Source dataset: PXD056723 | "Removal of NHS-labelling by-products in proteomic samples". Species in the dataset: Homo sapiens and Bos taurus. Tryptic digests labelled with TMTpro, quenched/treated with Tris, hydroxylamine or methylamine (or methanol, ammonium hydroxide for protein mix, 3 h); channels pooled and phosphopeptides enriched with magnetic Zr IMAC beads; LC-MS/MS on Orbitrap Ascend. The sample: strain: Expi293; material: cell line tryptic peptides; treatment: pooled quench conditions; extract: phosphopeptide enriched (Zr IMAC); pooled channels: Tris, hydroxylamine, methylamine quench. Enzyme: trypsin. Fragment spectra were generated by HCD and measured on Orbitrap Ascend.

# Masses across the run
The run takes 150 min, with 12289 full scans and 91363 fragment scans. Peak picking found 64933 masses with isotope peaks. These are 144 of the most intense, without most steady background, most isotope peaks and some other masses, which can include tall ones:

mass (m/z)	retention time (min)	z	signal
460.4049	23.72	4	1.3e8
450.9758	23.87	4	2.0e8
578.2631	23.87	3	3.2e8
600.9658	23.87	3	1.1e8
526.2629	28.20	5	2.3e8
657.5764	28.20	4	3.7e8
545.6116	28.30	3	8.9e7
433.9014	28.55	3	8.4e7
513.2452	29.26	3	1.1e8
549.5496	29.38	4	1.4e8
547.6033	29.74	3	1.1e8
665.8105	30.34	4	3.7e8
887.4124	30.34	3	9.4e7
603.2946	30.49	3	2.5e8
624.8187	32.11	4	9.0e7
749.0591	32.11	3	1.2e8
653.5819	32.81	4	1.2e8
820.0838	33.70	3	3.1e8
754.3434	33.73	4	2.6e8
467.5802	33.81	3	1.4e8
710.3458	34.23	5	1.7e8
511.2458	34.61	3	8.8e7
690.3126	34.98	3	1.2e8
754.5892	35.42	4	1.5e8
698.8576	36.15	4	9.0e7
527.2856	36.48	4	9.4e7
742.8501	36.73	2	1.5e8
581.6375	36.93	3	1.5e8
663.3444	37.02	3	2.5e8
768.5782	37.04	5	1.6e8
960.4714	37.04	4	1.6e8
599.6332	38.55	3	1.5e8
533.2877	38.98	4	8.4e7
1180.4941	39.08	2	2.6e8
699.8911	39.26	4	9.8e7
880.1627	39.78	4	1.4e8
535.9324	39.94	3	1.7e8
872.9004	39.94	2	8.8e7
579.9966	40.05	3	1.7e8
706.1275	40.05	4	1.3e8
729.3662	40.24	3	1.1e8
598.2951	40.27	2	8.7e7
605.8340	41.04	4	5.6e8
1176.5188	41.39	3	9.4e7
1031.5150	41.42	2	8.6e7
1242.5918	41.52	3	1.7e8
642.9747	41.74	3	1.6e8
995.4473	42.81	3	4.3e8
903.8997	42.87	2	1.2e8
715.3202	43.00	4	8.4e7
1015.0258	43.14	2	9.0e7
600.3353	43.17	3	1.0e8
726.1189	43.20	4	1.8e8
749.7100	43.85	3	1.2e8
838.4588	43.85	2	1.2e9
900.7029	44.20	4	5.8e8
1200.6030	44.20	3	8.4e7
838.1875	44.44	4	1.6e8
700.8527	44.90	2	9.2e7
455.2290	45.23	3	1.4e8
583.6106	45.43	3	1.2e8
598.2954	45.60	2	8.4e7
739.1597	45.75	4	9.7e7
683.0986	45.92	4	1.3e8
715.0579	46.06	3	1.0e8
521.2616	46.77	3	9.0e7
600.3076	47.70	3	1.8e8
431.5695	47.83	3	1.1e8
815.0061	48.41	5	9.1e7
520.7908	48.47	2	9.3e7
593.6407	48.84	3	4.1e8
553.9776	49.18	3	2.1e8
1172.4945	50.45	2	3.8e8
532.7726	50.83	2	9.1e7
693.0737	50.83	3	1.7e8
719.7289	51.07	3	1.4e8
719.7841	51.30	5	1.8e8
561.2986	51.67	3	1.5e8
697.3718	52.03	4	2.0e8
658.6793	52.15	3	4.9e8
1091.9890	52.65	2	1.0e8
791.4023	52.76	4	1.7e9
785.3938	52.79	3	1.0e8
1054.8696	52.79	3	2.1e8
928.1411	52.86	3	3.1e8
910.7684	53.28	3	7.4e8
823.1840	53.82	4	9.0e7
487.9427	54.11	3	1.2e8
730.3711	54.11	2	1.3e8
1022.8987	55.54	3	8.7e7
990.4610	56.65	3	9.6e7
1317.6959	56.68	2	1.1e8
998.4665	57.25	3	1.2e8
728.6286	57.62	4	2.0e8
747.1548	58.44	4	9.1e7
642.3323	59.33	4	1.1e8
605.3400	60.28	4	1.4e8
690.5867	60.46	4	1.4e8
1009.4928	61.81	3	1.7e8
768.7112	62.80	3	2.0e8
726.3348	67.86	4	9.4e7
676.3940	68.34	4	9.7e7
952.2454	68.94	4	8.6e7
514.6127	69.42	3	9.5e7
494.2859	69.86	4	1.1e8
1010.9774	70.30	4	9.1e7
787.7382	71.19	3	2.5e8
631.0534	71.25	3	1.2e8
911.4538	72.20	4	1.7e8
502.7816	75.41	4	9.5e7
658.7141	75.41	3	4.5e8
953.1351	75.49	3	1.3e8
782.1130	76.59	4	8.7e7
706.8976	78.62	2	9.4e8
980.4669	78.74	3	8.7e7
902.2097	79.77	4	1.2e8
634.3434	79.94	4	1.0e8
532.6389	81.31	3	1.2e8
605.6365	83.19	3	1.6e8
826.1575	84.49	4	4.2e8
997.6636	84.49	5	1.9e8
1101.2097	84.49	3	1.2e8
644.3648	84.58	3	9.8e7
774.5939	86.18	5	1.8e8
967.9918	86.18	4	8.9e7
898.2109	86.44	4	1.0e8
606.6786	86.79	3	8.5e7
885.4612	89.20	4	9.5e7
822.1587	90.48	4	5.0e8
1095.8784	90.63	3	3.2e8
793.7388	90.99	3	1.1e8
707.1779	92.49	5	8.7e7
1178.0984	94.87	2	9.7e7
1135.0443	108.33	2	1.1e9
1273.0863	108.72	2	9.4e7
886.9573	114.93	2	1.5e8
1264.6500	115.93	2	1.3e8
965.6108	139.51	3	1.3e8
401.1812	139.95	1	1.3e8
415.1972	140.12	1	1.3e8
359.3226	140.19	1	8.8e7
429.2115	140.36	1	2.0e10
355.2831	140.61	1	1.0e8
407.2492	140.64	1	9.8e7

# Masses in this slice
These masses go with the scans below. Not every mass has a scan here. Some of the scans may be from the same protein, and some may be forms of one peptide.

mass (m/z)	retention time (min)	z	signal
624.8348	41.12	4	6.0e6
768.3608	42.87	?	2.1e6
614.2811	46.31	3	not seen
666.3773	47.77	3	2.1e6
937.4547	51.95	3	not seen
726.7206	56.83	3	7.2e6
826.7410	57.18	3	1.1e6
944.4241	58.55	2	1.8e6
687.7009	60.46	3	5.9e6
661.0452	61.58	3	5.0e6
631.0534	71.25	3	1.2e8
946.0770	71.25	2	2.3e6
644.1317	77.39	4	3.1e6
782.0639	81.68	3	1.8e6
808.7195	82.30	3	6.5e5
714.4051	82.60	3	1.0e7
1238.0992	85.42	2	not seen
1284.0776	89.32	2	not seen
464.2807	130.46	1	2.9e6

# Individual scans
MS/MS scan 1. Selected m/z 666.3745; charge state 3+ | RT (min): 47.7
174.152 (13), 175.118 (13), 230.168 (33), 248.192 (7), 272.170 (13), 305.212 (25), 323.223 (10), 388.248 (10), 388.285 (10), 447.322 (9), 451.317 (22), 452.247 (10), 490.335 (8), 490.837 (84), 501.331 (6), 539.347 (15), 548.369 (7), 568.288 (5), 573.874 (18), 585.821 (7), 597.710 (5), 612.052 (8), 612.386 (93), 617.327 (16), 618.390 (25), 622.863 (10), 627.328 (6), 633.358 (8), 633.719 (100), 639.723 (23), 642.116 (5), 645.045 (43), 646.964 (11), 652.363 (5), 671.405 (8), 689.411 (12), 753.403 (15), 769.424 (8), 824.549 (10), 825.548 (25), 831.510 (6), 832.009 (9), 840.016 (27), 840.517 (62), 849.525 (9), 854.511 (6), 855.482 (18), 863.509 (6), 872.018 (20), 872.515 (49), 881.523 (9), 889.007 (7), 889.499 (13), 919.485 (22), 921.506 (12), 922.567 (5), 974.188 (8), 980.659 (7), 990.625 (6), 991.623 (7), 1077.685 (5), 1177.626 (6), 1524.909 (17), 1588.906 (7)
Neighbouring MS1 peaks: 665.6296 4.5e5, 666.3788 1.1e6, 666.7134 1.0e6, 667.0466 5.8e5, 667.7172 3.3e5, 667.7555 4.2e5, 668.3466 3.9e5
Ranking:
* [+304.2071]-M[+15.9949]ISTPS[+79.9663]PK[+304.2071]K[+304.2071] (confidence 98%)
Protein: Nuclear cap-binding protein subunit 3 (NCBP3, Q53F19)
Peak labels: {"tag ion": 305.21, "y_1": 451.32, "b_1": 452.25, "y_3++": 490.84, "b_2-CH4SO": 501.33, "y_5-H3PO4++": 573.87, "y_5++": 622.86, "precursor-H3PO4+++": 633.72, "precursor-CH4SO+++": 645.05, "b_3": 652.36, "b_4-CH4SO": 689.41, "b_4": 753.40, "b_6-H3PO4": 919.49, "y_3": 980.66}

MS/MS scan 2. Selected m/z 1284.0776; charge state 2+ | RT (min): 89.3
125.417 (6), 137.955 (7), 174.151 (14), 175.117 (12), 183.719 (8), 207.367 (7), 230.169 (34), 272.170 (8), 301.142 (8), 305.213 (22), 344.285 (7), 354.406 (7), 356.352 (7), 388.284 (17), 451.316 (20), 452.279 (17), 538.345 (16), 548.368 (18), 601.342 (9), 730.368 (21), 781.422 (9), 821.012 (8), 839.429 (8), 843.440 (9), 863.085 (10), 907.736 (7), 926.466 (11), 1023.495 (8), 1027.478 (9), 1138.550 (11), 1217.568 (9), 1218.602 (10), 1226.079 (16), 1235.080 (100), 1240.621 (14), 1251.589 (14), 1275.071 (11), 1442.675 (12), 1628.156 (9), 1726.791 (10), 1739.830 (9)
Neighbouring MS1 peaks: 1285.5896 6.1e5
Ranking:
* [+304.2071]-FYDLS[+79.9663]DSDSNLSGEDSK[+304.2071] (confidence 95%)
Protein: ESF1 homolog (ESF1, Q9H501)
Peak labels: {"tag ion": 305.21, "y_1": 451.32, "b_1": 452.28, "y_2": 538.35, "b_3": 730.37, "y_5": 839.43, "b_4": 843.44, "y_6": 926.47, "precursor-H3PO4++": 1235.08, "y_9": 1240.62, "precursor-H2O++": 1275.07, "y_11": 1442.68}

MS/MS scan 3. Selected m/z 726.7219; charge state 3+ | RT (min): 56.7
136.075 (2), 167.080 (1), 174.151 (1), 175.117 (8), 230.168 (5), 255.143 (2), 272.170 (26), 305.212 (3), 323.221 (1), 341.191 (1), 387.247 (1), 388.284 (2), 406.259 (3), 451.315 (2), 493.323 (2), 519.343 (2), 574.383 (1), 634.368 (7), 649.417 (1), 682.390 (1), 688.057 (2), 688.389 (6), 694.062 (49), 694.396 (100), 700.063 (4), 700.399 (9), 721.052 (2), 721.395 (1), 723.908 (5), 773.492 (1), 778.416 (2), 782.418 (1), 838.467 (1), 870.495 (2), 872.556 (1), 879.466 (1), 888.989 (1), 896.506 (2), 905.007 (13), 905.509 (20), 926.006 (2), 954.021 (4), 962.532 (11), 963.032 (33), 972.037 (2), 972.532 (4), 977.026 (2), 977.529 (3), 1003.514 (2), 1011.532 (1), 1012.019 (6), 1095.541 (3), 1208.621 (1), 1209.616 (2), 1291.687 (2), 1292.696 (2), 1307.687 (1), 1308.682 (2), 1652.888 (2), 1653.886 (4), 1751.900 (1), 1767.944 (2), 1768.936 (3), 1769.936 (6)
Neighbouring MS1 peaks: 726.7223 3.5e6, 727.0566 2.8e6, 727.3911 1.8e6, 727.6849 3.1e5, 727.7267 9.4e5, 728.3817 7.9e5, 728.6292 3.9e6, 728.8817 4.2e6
Ranking:
* [+304.2071]-TLDSGTSEIVK[+304.2071]S[+79.9663]PR (confidence 99%)
Protein: ESF1 homolog (ESF1, Q9H501)
Peak labels: {"y_1": 175.12, "y_2-NH3": 255.14, "y_2": 272.17, "tag ion": 305.21, "y_3-H3PO4": 341.19, "y_4-H3PO4++": 387.25, "b_1": 406.26, "y_6-H3PO4++": 493.32, "b_2": 519.34, "b_3": 634.37, "precursor-H3PO4+++": 694.06, "precursor-H3PO4+++ 13C": 694.40, "precursor-NH3+++": 721.05, "b_4": 721.40, "y_11-H3PO4++": 723.91, "y_4-H3PO4": 773.49, "b_5": 778.42, "b_11++": 870.50, "y_5-H3PO4": 872.56, "b_6": 879.47, "b_12-H3PO4++": 905.01, "b_12-H3PO4++ 13C": 905.51, "b_8": 1095.54, "b_9": 1208.62, "b_9 13C": 1209.62, "b_10": 1307.69, "b_10 13C": 1308.68}

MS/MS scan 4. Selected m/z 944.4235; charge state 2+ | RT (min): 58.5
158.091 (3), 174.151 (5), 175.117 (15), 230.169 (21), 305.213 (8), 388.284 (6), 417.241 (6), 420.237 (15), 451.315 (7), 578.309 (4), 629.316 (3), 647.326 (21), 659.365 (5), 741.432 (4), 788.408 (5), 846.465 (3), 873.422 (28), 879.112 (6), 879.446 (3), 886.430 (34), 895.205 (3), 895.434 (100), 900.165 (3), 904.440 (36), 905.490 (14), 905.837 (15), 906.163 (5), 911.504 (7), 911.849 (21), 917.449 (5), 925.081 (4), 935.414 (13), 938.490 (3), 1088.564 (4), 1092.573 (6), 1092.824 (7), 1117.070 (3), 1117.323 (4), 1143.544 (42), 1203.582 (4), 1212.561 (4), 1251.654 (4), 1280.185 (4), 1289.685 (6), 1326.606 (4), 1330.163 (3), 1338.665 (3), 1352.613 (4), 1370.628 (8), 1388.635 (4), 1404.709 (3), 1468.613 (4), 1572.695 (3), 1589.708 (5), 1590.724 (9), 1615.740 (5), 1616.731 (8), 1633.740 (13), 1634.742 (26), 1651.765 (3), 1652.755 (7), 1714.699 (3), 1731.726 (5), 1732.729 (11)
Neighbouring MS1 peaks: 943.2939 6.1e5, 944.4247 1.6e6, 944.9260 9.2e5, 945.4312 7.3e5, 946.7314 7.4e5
Ranking:
* [+304.2071]-DGTS[+79.9663]PEEEIEIER (confidence 99%)
Protein: ESF1 homolog (ESF1, Q9H501)
Peak labels: {"y_1-NH3": 158.09, "y_1": 175.12, "tag ion": 305.21, "y_3": 417.24, "b_1": 420.24, "b_3": 578.31, "b_4-H3PO4": 647.33, "y_5": 659.37, "y_6": 788.41, "b_6-H3PO4": 873.42, "precursor-H3PO4++": 895.43, "y_7": 917.45, "precursor-H2O++": 935.41, "y_9": 1143.54, "y_10-H3PO4": 1212.56, "y_12-H3PO4": 1370.63, "y_12": 1468.61, "b_12-H3PO4": 1615.74, "b_12-H3PO4 13C": 1616.73}

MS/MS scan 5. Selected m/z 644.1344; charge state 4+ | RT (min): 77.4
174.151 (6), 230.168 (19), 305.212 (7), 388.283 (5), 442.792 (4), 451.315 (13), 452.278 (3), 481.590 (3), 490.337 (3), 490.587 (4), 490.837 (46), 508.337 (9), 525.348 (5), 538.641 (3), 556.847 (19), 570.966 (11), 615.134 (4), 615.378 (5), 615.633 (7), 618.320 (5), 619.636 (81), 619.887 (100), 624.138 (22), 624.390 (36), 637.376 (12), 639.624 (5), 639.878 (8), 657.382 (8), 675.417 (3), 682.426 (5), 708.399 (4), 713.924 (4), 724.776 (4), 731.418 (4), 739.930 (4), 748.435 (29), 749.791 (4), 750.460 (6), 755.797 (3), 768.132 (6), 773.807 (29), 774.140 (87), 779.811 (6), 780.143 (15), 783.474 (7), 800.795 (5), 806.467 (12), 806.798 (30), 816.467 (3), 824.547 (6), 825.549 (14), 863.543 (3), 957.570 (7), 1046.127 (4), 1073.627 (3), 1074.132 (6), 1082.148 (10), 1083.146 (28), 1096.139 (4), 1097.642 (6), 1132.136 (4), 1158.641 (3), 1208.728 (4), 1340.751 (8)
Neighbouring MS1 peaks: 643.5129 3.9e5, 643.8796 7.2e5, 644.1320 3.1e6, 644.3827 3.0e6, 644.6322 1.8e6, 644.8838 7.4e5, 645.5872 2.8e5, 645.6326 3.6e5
Ranking:
* [+304.2071]-FK[+304.2071]IDSNIS[+79.9663]PK[+304.2071]K[+304.2071] (confidence 99%)
Protein: ESF1 homolog (ESF1, Q9H501)
Peak labels: {"tag ion": 305.21, "b_2++": 442.79, "y_1": 451.32, "b_1": 452.28, "y_3++": 490.84, "y_4-H3PO4++": 525.35, "b_4++": 556.85, "precursor-H3PO4++++": 619.64, "precursor-H3PO4++++ 13C": 619.89, "precursor-H2O++++": 639.62, "precursor-NH3++++": 639.88, "b_6++": 657.38, "y_7-H3PO4++": 682.43, "b_10+++": 708.40, "b_7++": 713.92, "y_7++": 731.42, "b_8-H3PO4++": 748.44}

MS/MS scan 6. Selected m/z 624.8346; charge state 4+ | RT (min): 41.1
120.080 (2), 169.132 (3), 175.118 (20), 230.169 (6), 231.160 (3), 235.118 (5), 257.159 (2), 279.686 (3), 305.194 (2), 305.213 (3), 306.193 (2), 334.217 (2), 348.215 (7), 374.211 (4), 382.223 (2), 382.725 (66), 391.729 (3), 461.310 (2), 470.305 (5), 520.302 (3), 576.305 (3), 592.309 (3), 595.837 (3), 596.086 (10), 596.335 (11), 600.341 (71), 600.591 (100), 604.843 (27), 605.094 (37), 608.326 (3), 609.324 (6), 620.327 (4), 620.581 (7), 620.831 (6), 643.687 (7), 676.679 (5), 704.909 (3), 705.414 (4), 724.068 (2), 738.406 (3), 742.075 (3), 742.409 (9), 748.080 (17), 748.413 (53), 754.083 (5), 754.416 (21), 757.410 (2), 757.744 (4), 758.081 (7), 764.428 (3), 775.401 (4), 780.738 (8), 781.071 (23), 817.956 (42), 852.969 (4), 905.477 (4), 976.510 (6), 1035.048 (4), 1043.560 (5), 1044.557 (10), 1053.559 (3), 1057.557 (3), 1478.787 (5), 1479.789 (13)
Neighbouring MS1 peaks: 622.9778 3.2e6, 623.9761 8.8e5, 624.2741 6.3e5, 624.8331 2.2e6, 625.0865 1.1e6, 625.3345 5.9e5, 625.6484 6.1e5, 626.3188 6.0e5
Ranking:
* [+304.2071]-RPHS[+79.9663]PEK[+304.2071]AFSSNPVVR (confidence 99%)
Protein: Nuclear cap-binding protein subunit 3 (NCBP3, Q53F19)
Peak labels: {"imm. F": 120.08, "y_1": 175.12, "b_1++": 231.16, "y_2-NH3": 257.16, "b_2++": 279.69, "tag ion": 305.21, "b_3++": 348.22, "b_4-H3PO4++": 382.73, "b_1": 461.31, "y_4": 470.31, "precursor-H3PO4++++": 600.34, "precursor-H3PO4++++ 13C": 600.59, "b_10+++": 609.32, "precursor-H2O++++": 620.33, "precursor-NH3++++": 620.58, "precursor-NH3++++ 13C": 620.83, "y_10++": 704.91, "y_10++ 13C": 705.41, "y_12++": 817.96, "y_8": 905.48, "y_9": 976.51}

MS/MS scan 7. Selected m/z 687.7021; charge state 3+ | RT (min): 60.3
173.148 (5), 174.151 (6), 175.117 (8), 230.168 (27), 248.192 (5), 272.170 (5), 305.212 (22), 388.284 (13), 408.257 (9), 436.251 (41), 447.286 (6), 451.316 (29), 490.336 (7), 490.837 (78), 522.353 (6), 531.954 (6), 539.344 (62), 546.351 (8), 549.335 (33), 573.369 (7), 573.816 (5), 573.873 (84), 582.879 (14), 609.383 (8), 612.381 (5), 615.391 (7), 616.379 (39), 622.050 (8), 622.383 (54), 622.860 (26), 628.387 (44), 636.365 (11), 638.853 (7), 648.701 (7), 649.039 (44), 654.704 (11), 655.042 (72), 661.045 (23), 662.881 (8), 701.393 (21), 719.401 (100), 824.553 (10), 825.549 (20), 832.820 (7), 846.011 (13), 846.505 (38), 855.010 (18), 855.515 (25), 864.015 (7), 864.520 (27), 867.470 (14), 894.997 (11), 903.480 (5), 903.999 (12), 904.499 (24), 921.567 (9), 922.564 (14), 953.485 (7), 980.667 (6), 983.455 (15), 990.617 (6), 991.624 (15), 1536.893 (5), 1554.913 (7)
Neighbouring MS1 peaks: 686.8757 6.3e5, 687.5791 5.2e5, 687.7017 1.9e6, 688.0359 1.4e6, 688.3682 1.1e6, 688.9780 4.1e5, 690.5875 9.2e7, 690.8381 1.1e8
Against scan 1, the neutral mass is about 63.98 Da heavier. Recurring here: that scan's y_1, y_3, y_3++ and y_5++.
Ranking:
* [+304.2071]-MIST[+79.9663]PS[+79.9663]PK[+304.2071]K[+304.2071] (confidence 98%)
Protein: Nuclear cap-binding protein subunit 3 (NCBP3, Q53F19)
Peak labels: {"tag ion": 305.21, "a_1": 408.26, "b_1": 436.25, "y_1": 451.32, "y_3++": 490.84, "b_2": 549.34, "y_5-H3PO4++": 573.87, "y_5++": 622.86, "b_3": 636.37, "precursor-H3PO4+++": 655.04, "b_4-H3PO4": 719.40, "y_3": 980.67, "b_6-H3PO4": 983.46}

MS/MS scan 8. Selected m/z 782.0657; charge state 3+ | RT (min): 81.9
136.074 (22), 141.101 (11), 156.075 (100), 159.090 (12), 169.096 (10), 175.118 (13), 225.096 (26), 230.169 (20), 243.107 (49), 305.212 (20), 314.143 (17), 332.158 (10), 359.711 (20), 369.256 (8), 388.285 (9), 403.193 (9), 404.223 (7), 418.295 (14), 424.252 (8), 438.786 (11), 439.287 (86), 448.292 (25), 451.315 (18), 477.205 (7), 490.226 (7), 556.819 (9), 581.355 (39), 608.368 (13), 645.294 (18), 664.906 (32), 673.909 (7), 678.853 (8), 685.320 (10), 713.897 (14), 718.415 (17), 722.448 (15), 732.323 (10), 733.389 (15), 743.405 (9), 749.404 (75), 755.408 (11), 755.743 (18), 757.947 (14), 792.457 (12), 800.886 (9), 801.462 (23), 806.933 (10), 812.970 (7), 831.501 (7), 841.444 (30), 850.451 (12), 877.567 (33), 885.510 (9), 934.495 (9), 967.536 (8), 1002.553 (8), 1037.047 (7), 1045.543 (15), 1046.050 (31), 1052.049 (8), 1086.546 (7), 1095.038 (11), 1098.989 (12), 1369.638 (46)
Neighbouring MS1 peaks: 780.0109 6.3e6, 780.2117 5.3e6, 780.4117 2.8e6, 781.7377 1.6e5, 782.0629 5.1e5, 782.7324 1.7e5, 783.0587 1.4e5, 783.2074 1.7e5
Ranking:
* [+304.2071]-K[+304.2071]AS[+79.9663]PPSGLWSPAYASH (confidence 98%)
Protein: Nuclear pore membrane glycoprotein 210 (NUP210, Q8TEM1)
Peak labels: {"imm. Y": 136.07, "internal-PA-CO": 141.10, "y_1": 156.08, "imm. W": 159.09, "internal-PA": 169.10, "y_2-H2O": 225.10, "y_2": 243.11, "tag ion": 305.21, "y_3": 314.14, "internal-PAY": 332.16, "b_1++": 369.26, "internal-PAYA": 403.19, "b_3-H3PO4++": 439.29, "y_4": 477.21, "internal-PAYAS": 490.23, "b_7-H3PO4++": 608.37, "y_6": 645.29, "b_8-H3PO4++": 664.91, "y_13++": 685.32, "b_8++": 713.90, "y_7": 732.32, "precursor-H3PO4+++": 749.40, "b_9-H3PO4++": 757.95, "b_10-H3PO4++": 801.46, "b_9++": 806.93, "b_10-H2O++": 841.44, "b_10++": 850.45, "b_3-H3PO4": 877.57, "b_12-H3PO4++": 885.51, "b_12++": 934.50, "b_14-H3PO4++": 1002.55, "b_15-NH3++": 1086.55, "y_13": 1369.64}

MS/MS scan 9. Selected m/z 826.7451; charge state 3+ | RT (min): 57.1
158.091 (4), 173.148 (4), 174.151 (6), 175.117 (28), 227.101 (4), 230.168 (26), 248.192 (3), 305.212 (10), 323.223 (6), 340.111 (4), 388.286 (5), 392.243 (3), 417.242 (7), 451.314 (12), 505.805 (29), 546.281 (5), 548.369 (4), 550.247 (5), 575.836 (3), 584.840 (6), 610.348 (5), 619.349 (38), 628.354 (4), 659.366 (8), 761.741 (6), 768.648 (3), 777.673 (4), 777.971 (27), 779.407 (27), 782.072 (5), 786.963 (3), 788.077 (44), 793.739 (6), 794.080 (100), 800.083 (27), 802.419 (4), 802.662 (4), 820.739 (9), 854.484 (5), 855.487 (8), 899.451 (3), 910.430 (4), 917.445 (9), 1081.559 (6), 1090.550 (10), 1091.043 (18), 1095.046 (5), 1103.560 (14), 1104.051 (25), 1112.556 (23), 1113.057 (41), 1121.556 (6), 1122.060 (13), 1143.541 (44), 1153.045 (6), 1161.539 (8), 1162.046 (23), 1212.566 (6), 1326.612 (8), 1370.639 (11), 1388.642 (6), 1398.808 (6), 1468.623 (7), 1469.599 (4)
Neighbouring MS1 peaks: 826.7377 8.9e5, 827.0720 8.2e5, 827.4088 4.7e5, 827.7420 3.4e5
Relative to scan 4, this peptide measures about 590.38 Da heavier. Recurring here: scan 4's y_1, y_3, y_5, y_7 and y_9.
Ranking:
* [+304.2071]-SAK[+304.2071]DGTS[+79.9663]PEEEIEIER (confidence 98%)
Protein: ESF1 homolog (ESF1, Q9H501)
Peak labels: {"y_1-NH3": 158.09, "y_1": 175.12, "internal-PE": 227.10, "tag ion": 305.21, "b_1": 392.24, "y_3": 417.24, "b_4++": 505.81, "y_4": 546.28, "b_6-H2O++": 575.84, "b_6++": 584.84, "b_7-H3PO4++": 619.35, "y_5": 659.37, "precursor-H3PO4+++": 794.08, "precursor-H2O+++": 820.74, "b_11++": 910.43, "y_7": 917.45, "b_15-H3PO4++": 1103.56, "y_9": 1143.54, "y_10-H3PO4": 1212.57, "y_12-H3PO4": 1370.64}

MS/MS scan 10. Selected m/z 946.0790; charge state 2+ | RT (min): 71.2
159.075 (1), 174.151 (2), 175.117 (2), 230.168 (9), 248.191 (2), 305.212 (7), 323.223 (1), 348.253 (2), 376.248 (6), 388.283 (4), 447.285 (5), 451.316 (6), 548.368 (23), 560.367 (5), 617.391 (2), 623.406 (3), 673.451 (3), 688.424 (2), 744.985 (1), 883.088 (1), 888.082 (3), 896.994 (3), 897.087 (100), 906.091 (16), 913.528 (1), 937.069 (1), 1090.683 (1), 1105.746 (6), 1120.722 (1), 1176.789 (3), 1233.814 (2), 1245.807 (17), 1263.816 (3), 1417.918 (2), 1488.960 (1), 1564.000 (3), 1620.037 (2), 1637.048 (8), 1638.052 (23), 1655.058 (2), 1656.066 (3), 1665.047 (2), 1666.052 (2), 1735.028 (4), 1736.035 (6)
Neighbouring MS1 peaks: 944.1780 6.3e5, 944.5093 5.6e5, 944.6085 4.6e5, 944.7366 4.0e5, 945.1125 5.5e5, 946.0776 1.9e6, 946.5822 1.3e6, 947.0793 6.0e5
Ranking:
* [+304.2071]-AALLK[+304.2071]AS[+79.9663]PK[+304.2071] (confidence 99%)
Protein: Large ribosomal subunit protein eL14 (RPL14, P50914)
Peak labels: {"tag ion": 305.21, "a_1": 348.25, "b_1": 376.25, "b_2": 447.29, "y_1": 451.32, "y_2": 548.37, "b_3": 560.37, "y_3-H3PO4": 617.39, "b_7-H3PO4++": 623.41, "b_4": 673.45, "y_4-H3PO4": 688.42, "precursor-H3PO4++": 897.09, "precursor-H2O++": 937.07, "b_5": 1105.75, "y_5-H3PO4": 1120.72, "b_6": 1176.79, "y_6-H3PO4": 1233.81, "b_7-H3PO4": 1245.81, "y_8-H3PO4": 1417.92}

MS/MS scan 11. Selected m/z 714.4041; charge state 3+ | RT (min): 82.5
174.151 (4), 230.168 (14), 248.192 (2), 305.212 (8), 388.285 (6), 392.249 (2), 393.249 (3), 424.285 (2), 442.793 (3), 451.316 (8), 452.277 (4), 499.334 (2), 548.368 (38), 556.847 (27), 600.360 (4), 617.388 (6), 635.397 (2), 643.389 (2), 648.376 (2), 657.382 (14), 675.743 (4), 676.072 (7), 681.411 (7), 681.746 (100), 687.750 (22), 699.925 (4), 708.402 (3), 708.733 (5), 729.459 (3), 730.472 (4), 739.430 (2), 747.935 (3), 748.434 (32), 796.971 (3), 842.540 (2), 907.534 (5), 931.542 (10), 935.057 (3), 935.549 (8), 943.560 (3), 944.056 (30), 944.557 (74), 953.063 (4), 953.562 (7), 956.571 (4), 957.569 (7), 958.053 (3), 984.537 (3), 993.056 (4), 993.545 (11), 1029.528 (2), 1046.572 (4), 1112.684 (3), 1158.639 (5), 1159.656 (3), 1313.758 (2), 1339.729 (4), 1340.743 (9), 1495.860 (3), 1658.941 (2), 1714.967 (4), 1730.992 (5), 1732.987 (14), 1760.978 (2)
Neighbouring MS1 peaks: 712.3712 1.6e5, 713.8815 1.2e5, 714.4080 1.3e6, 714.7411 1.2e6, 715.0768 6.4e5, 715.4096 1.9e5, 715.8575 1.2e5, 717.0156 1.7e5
Against scan 5, this peptide measures about 432.32 Da lighter. The peaks in common include that scan's b_1, b_2++, b_4++, b_6++ and y_1.
Ranking:
* [+304.2071]-FK[+304.2071]IDSNIS[+79.9663]PK[+304.2071] (confidence 99%)
Protein: ESF1 homolog (ESF1, Q9H501)
Peak labels: {"tag ion": 305.21, "a_1": 424.29, "b_2++": 442.79, "y_1": 451.32, "b_1": 452.28, "b_3++": 499.33, "y_2": 548.37, "b_4++": 556.85, "b_5++": 600.36, "y_3-H3PO4": 617.39, "b_6-H2O++": 648.38, "b_6++": 657.38, "precursor-H3PO4+++": 681.75, "precursor-H2O+++": 708.40, "precursor-NH3+++": 708.73, "y_4-H3PO4": 730.47, "b_8-H3PO4++": 748.43, "y_6-H3PO4": 931.54, "y_6": 1029.53, "y_7-H3PO4": 1046.57, "b_4": 1112.68, "y_8-H3PO4": 1159.66, "b_6": 1313.76, "b_8-H3PO4": 1495.86}

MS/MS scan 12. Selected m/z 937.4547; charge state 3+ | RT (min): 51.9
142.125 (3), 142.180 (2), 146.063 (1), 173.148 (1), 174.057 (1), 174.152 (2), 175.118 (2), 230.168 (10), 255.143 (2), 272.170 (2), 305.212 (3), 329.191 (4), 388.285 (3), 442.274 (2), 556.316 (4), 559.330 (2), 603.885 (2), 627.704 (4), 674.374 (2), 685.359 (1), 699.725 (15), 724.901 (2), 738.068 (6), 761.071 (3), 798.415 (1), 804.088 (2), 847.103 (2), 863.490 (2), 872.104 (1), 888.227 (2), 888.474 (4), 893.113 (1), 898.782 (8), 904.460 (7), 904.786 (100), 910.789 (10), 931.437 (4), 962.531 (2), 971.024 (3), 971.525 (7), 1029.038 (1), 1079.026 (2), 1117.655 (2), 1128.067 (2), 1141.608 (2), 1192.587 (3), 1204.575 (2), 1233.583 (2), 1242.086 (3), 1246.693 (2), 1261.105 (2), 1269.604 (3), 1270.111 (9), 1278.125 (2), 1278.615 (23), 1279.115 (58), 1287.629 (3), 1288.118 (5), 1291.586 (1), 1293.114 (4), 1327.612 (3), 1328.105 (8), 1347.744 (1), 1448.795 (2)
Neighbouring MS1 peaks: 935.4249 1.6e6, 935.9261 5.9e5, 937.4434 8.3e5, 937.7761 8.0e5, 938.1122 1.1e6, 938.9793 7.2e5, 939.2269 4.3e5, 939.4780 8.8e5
Ranking:
* [+42.0106]-MEESDS[+79.9663]EK[+304.2071]TTEK[+304.2071]ENLGPR (confidence 50%)
* [+42.0106]-MEES[+79.9663]DSEK[+304.2071]TTEK[+304.2071]ENLGPR (confidence 40%)
Protein: Ras-related GTP-binding protein B (RRAGB, Q5VZM2)
Peak labels for the first candidate: {"a_1": 146.06, "b_1": 174.06, "y_1": 175.12, "y_2-NH3": 255.14, "y_2": 272.17, "tag ion": 305.21, "y_3": 329.19, "y_4": 442.27, "y_5": 556.32, "y_7++": 559.33, "y_9++": 674.37, "y_6": 685.36, "y_10++": 724.90, "precursor-H3PO4+++": 904.79, "precursor-H2O+++": 931.44, "b_13-H3PO4++": 1079.03, "y_7": 1117.66, "b_15-H3PO4++": 1192.59, "y_8": 1246.69, "y_9": 1347.74, "y_10": 1448.80}

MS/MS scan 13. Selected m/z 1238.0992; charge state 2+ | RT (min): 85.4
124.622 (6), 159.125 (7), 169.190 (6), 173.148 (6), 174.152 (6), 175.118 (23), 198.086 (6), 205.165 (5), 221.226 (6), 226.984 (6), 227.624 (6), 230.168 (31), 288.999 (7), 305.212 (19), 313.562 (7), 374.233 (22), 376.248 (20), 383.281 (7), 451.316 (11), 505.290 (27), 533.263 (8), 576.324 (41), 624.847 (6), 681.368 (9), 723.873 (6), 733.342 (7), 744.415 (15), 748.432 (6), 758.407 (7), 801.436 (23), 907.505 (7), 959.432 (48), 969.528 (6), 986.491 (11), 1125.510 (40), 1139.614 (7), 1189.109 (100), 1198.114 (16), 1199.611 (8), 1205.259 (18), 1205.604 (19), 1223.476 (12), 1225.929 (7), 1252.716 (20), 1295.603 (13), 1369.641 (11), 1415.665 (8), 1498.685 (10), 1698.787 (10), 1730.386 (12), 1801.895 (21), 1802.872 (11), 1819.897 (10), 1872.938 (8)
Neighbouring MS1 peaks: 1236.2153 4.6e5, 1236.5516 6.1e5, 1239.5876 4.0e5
Ranking:
* [+304.2071]-AEAPAGPALGLPS[+79.9663]PEAESGVDR (confidence 99%)
Protein: Nuclear cap-binding protein subunit 3 (NCBP3, Q53F19)
Peak labels: {"y_1": 175.12, "tag ion": 305.21, "b_1": 376.25, "b_2": 505.29, "y_5": 533.26, "b_3": 576.32, "y_7": 733.34, "b_5": 744.42, "b_6": 801.44, "y_9": 959.43, "b_8": 969.53, "y_11-H3PO4": 1125.51, "precursor-H3PO4++": 1189.11, "y_11": 1223.48, "b_11": 1252.72, "y_13-H3PO4": 1295.60, "y_19-H3PO4": 1801.90, "y_20-H3PO4": 1872.94}

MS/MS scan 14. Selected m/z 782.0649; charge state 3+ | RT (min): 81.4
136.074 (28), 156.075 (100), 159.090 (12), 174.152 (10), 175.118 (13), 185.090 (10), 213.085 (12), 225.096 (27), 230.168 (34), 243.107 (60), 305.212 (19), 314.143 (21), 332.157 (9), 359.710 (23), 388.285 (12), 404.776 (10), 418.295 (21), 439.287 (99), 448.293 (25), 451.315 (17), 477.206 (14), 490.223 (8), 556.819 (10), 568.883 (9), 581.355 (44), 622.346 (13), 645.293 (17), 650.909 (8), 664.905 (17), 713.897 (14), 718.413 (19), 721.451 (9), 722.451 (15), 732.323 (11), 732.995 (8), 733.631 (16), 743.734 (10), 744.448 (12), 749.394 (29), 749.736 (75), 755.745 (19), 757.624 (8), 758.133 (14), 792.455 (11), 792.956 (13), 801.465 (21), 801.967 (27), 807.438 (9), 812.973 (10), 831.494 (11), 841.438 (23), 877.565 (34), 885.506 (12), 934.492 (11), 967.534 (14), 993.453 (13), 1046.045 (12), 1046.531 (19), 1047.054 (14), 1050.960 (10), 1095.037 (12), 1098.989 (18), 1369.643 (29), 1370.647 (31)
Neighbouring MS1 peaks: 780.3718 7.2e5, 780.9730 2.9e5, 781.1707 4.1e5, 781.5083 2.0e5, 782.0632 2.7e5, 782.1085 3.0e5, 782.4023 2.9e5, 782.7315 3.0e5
Same precursor as scan 8 and at about the same time. The peaks in common include that scan's b_12++, y_1, y_2, y_3, y_4, y_6, y_7 and y_13.
Ranking:
* [+304.2071]-K[+304.2071]AS[+79.9663]PPSGLWSPAYASH (confidence 98%)
Protein: Nuclear pore membrane glycoprotein 210 (NUP210, Q8TEM1)
Peak labels: {"imm. Y": 136.07, "y_1": 156.08, "imm. W": 159.09, "internal-PS": 185.09, "y_2-H2O": 225.10, "y_2": 243.11, "tag ion": 305.21, "y_3": 314.14, "internal-PAY": 332.16, "b_2++": 404.78, "b_3-H3PO4++": 439.29, "y_4": 477.21, "internal-PAYAS": 490.22, "y_6": 645.29, "b_8-H3PO4++": 664.91, "b_8++": 713.90, "y_7": 732.32, "b_10-H3PO4++": 801.47, "b_10-H3PO4++ 13C": 801.97, "b_10-H2O++": 841.44, "b_3-H3PO4": 877.57, "b_12-H3PO4++": 885.51, "b_12++": 934.49, "y_13": 1369.64, "y_13 13C": 1370.65}

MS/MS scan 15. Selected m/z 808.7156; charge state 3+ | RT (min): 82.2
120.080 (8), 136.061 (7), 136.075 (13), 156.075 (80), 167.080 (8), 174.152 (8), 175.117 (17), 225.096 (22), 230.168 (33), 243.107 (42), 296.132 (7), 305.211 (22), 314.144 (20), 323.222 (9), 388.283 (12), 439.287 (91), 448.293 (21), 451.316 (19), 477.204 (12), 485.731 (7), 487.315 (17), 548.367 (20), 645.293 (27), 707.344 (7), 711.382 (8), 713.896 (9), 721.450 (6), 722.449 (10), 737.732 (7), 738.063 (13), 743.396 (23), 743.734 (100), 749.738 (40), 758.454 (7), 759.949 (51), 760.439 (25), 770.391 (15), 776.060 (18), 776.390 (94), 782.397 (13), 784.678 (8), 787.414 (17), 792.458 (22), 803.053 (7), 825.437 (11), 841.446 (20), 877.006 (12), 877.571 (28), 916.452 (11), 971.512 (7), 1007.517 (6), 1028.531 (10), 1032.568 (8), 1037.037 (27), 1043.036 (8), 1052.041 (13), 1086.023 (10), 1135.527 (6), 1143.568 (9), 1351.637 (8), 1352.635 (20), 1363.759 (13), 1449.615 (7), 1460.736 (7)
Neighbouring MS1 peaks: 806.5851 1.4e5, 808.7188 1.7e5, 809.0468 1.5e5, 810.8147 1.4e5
Relative to scan 8, the neutral mass is about 79.95 Da heavier. Recurring here: scan 8's b_8++, y_1, y_2, y_3, y_4 and y_6. Moved by the same mass: scan 8's y_13 to 1449.62.
Ranking:
* [+304.2071]-K[+304.2071]AS[+79.9663]PPSGLWS[+79.9663]PAYASH (confidence 85%)
* anything else (confidence 15%)
Protein: Nuclear pore membrane glycoprotein 210 (NUP210, Q8TEM1)
Peak labels: {"imm. Y": 136.08, "y_1": 156.08, "y_2-H2O": 225.10, "y_2": 243.11, "y_3-H2O": 296.13, "tag ion": 305.21, "y_3": 314.14, "b_3-H3PO4++": 439.29, "y_4": 477.20, "y_6": 645.29, "b_8++": 713.90, "precursor-H3PO4+++": 776.06, "b_10-H3PO4++": 841.45, "b_3-H3PO4": 877.57, "y_13-H3PO4": 1351.64, "y_13": 1449.62}

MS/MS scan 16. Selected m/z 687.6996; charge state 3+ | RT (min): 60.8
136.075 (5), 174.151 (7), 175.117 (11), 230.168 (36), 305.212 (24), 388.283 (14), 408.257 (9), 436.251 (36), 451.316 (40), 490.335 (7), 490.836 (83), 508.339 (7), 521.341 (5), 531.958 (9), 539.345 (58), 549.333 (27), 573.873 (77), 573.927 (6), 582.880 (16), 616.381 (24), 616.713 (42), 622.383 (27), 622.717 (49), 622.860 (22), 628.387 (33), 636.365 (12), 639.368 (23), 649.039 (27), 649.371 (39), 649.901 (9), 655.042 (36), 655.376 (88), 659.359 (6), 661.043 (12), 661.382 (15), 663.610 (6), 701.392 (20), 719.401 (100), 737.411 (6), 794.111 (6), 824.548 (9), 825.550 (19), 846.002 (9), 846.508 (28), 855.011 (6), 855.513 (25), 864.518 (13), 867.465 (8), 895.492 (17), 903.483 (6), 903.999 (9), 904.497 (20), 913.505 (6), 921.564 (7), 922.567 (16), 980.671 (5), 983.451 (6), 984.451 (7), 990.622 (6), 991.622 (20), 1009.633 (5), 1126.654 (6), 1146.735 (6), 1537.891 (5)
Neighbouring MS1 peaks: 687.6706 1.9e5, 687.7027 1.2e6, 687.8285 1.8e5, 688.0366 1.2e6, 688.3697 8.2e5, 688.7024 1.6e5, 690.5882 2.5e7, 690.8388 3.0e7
The same precursor as scan 7 and at about the same time. Shared peaks include scan 7's b_1, b_2, b_3, y_1, y_3, y_3++ and y_5++.
Ranking:
* [+304.2071]-MIST[+79.9663]PS[+79.9663]PK[+304.2071]K[+304.2071] (confidence 98%)
Protein: Nuclear cap-binding protein subunit 3 (NCBP3, Q53F19)
Peak labels: {"tag ion": 305.21, "a_1": 408.26, "b_1": 436.25, "y_1": 451.32, "y_3++": 490.84, "a_2": 521.34, "b_2": 549.33, "y_5-H3PO4++": 573.87, "y_5++": 622.86, "b_3": 636.37, "precursor-H3PO4+++": 655.04, "b_4-H3PO4": 719.40, "y_3": 980.67, "b_6-H3PO4": 983.45, "b_6-H3PO4 13C": 984.45, "y_5-H3PO4": 1146.74}

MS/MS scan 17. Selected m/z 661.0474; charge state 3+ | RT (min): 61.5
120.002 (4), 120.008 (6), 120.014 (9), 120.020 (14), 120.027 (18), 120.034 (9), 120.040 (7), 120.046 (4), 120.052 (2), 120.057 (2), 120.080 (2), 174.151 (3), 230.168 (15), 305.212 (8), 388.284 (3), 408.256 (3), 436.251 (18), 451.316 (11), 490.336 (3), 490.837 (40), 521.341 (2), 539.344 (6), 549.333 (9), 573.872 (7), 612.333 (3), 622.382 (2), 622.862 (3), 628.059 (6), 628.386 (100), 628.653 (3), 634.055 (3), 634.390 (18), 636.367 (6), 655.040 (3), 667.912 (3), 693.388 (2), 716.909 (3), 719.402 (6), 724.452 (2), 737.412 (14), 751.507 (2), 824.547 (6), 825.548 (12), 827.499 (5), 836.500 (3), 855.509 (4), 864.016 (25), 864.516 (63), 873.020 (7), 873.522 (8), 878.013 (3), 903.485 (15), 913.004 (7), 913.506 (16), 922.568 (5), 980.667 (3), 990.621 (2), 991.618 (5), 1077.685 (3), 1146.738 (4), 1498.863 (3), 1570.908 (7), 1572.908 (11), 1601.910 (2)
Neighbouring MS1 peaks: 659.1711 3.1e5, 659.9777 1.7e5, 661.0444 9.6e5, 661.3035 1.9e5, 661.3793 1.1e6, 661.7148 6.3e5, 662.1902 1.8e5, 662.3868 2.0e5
Compared with scan 16, the neutral mass is about 79.96 Da lighter. Recurring here: that scan's b_1, b_2, b_3, y_1, y_3, y_3++ and y_5++.
Ranking:
* [+304.2071]-MISTPS[+79.9663]PK[+304.2071]K[+304.2071] (confidence 99%)
Protein: Nuclear cap-binding protein subunit 3 (NCBP3, Q53F19)
Peak labels: {"tag ion": 305.21, "a_1": 408.26, "b_1": 436.25, "y_1": 451.32, "y_3++": 490.84, "a_2": 521.34, "b_2": 549.33, "y_5-H3PO4++": 573.87, "y_5++": 622.86, "precursor-H3PO4+++": 628.39, "b_3": 636.37, "precursor-H2O+++": 655.04, "y_7-H3PO4++": 667.91, "b_4-H2O": 719.40, "y_8-H3PO4++": 724.45, "b_4": 737.41, "b_6-H3PO4": 903.49, "y_3": 980.67, "y_5-H3PO4": 1146.74}

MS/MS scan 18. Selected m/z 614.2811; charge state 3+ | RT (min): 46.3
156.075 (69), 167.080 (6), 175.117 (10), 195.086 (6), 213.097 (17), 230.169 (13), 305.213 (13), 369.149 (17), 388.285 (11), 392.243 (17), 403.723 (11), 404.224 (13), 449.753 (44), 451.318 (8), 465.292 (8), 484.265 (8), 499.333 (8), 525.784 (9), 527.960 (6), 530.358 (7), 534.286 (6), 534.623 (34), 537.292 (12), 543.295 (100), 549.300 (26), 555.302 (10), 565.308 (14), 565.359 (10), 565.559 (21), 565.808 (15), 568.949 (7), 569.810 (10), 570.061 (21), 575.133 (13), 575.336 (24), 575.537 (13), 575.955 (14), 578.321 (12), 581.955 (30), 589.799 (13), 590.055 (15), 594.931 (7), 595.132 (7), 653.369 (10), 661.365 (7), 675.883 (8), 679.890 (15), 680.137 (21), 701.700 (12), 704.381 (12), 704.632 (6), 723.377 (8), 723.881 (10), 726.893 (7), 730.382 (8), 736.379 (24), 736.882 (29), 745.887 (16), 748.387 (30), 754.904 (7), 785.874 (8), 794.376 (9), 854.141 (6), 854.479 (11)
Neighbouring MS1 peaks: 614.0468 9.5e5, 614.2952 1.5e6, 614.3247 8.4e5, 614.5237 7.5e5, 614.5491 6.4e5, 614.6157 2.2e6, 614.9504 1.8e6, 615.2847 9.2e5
Ranking: not identified

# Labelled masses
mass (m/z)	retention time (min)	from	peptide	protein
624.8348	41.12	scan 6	[+304.2071]-RPHS[+79.9663]PEK[+304.2071]AFSSNPVVR	NCBP3
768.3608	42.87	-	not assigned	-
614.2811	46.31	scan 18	not assigned	-
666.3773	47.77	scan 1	[+304.2071]-M[+15.9949]ISTPS[+79.9663]PK[+304.2071]K[+304.2071]	NCBP3
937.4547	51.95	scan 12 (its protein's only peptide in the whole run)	[+42.0106]-MEESDS[+79.9663]EK[+304.2071]TTEK[+304.2071]ENLGPR (site uncertain)	RRAGB (rests on one peptide)
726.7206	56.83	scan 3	[+304.2071]-TLDSGTSEIVK[+304.2071]S[+79.9663]PR	ESF1
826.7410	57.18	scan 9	[+304.2071]-SAK[+304.2071]DGTS[+79.9663]PEEEIEIER	ESF1
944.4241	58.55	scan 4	[+304.2071]-DGTS[+79.9663]PEEEIEIER	ESF1
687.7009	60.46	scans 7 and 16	[+304.2071]-MIST[+79.9663]PS[+79.9663]PK[+304.2071]K[+304.2071]	NCBP3
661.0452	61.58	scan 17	[+304.2071]-MISTPS[+79.9663]PK[+304.2071]K[+304.2071]	NCBP3
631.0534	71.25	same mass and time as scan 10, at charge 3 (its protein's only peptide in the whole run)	[+304.2071]-AALLK[+304.2071]AS[+79.9663]PK[+304.2071]	RPL14 (rests on one peptide)
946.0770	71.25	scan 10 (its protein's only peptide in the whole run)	[+304.2071]-AALLK[+304.2071]AS[+79.9663]PK[+304.2071]	RPL14 (rests on one peptide)
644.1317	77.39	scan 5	[+304.2071]-FK[+304.2071]IDSNIS[+79.9663]PK[+304.2071]K[+304.2071]	ESF1
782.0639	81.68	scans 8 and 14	[+304.2071]-K[+304.2071]AS[+79.9663]PPSGLWSPAYASH	NUP210
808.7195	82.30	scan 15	[+304.2071]-K[+304.2071]AS[+79.9663]PPSGLWS[+79.9663]PAYASH	NUP210
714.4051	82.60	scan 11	[+304.2071]-FK[+304.2071]IDSNIS[+79.9663]PK[+304.2071]	ESF1
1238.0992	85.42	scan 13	[+304.2071]-AEAPAGPALGLPS[+79.9663]PEAESGVDR	NCBP3
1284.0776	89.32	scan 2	[+304.2071]-FYDLS[+79.9663]DSDSNLSGEDSK[+304.2071]	ESF1
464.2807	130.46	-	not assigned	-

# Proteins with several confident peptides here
- Scans 1, 6, 7, 13, 16 and 17: 3 peptides of Nuclear cap-binding protein subunit 3 (NCBP3, Q53F19). These scans cover residues 13-34, 410-418 and 497-512 of its 620 residues.
- Scans 2, 3, 4, 5, 9 and 11: 6 peptides of ESF1 homolog (ESF1, Q9H501). These scans cover residues 71-87, 146-156, 187-200 and 688-703 of its 851 residues.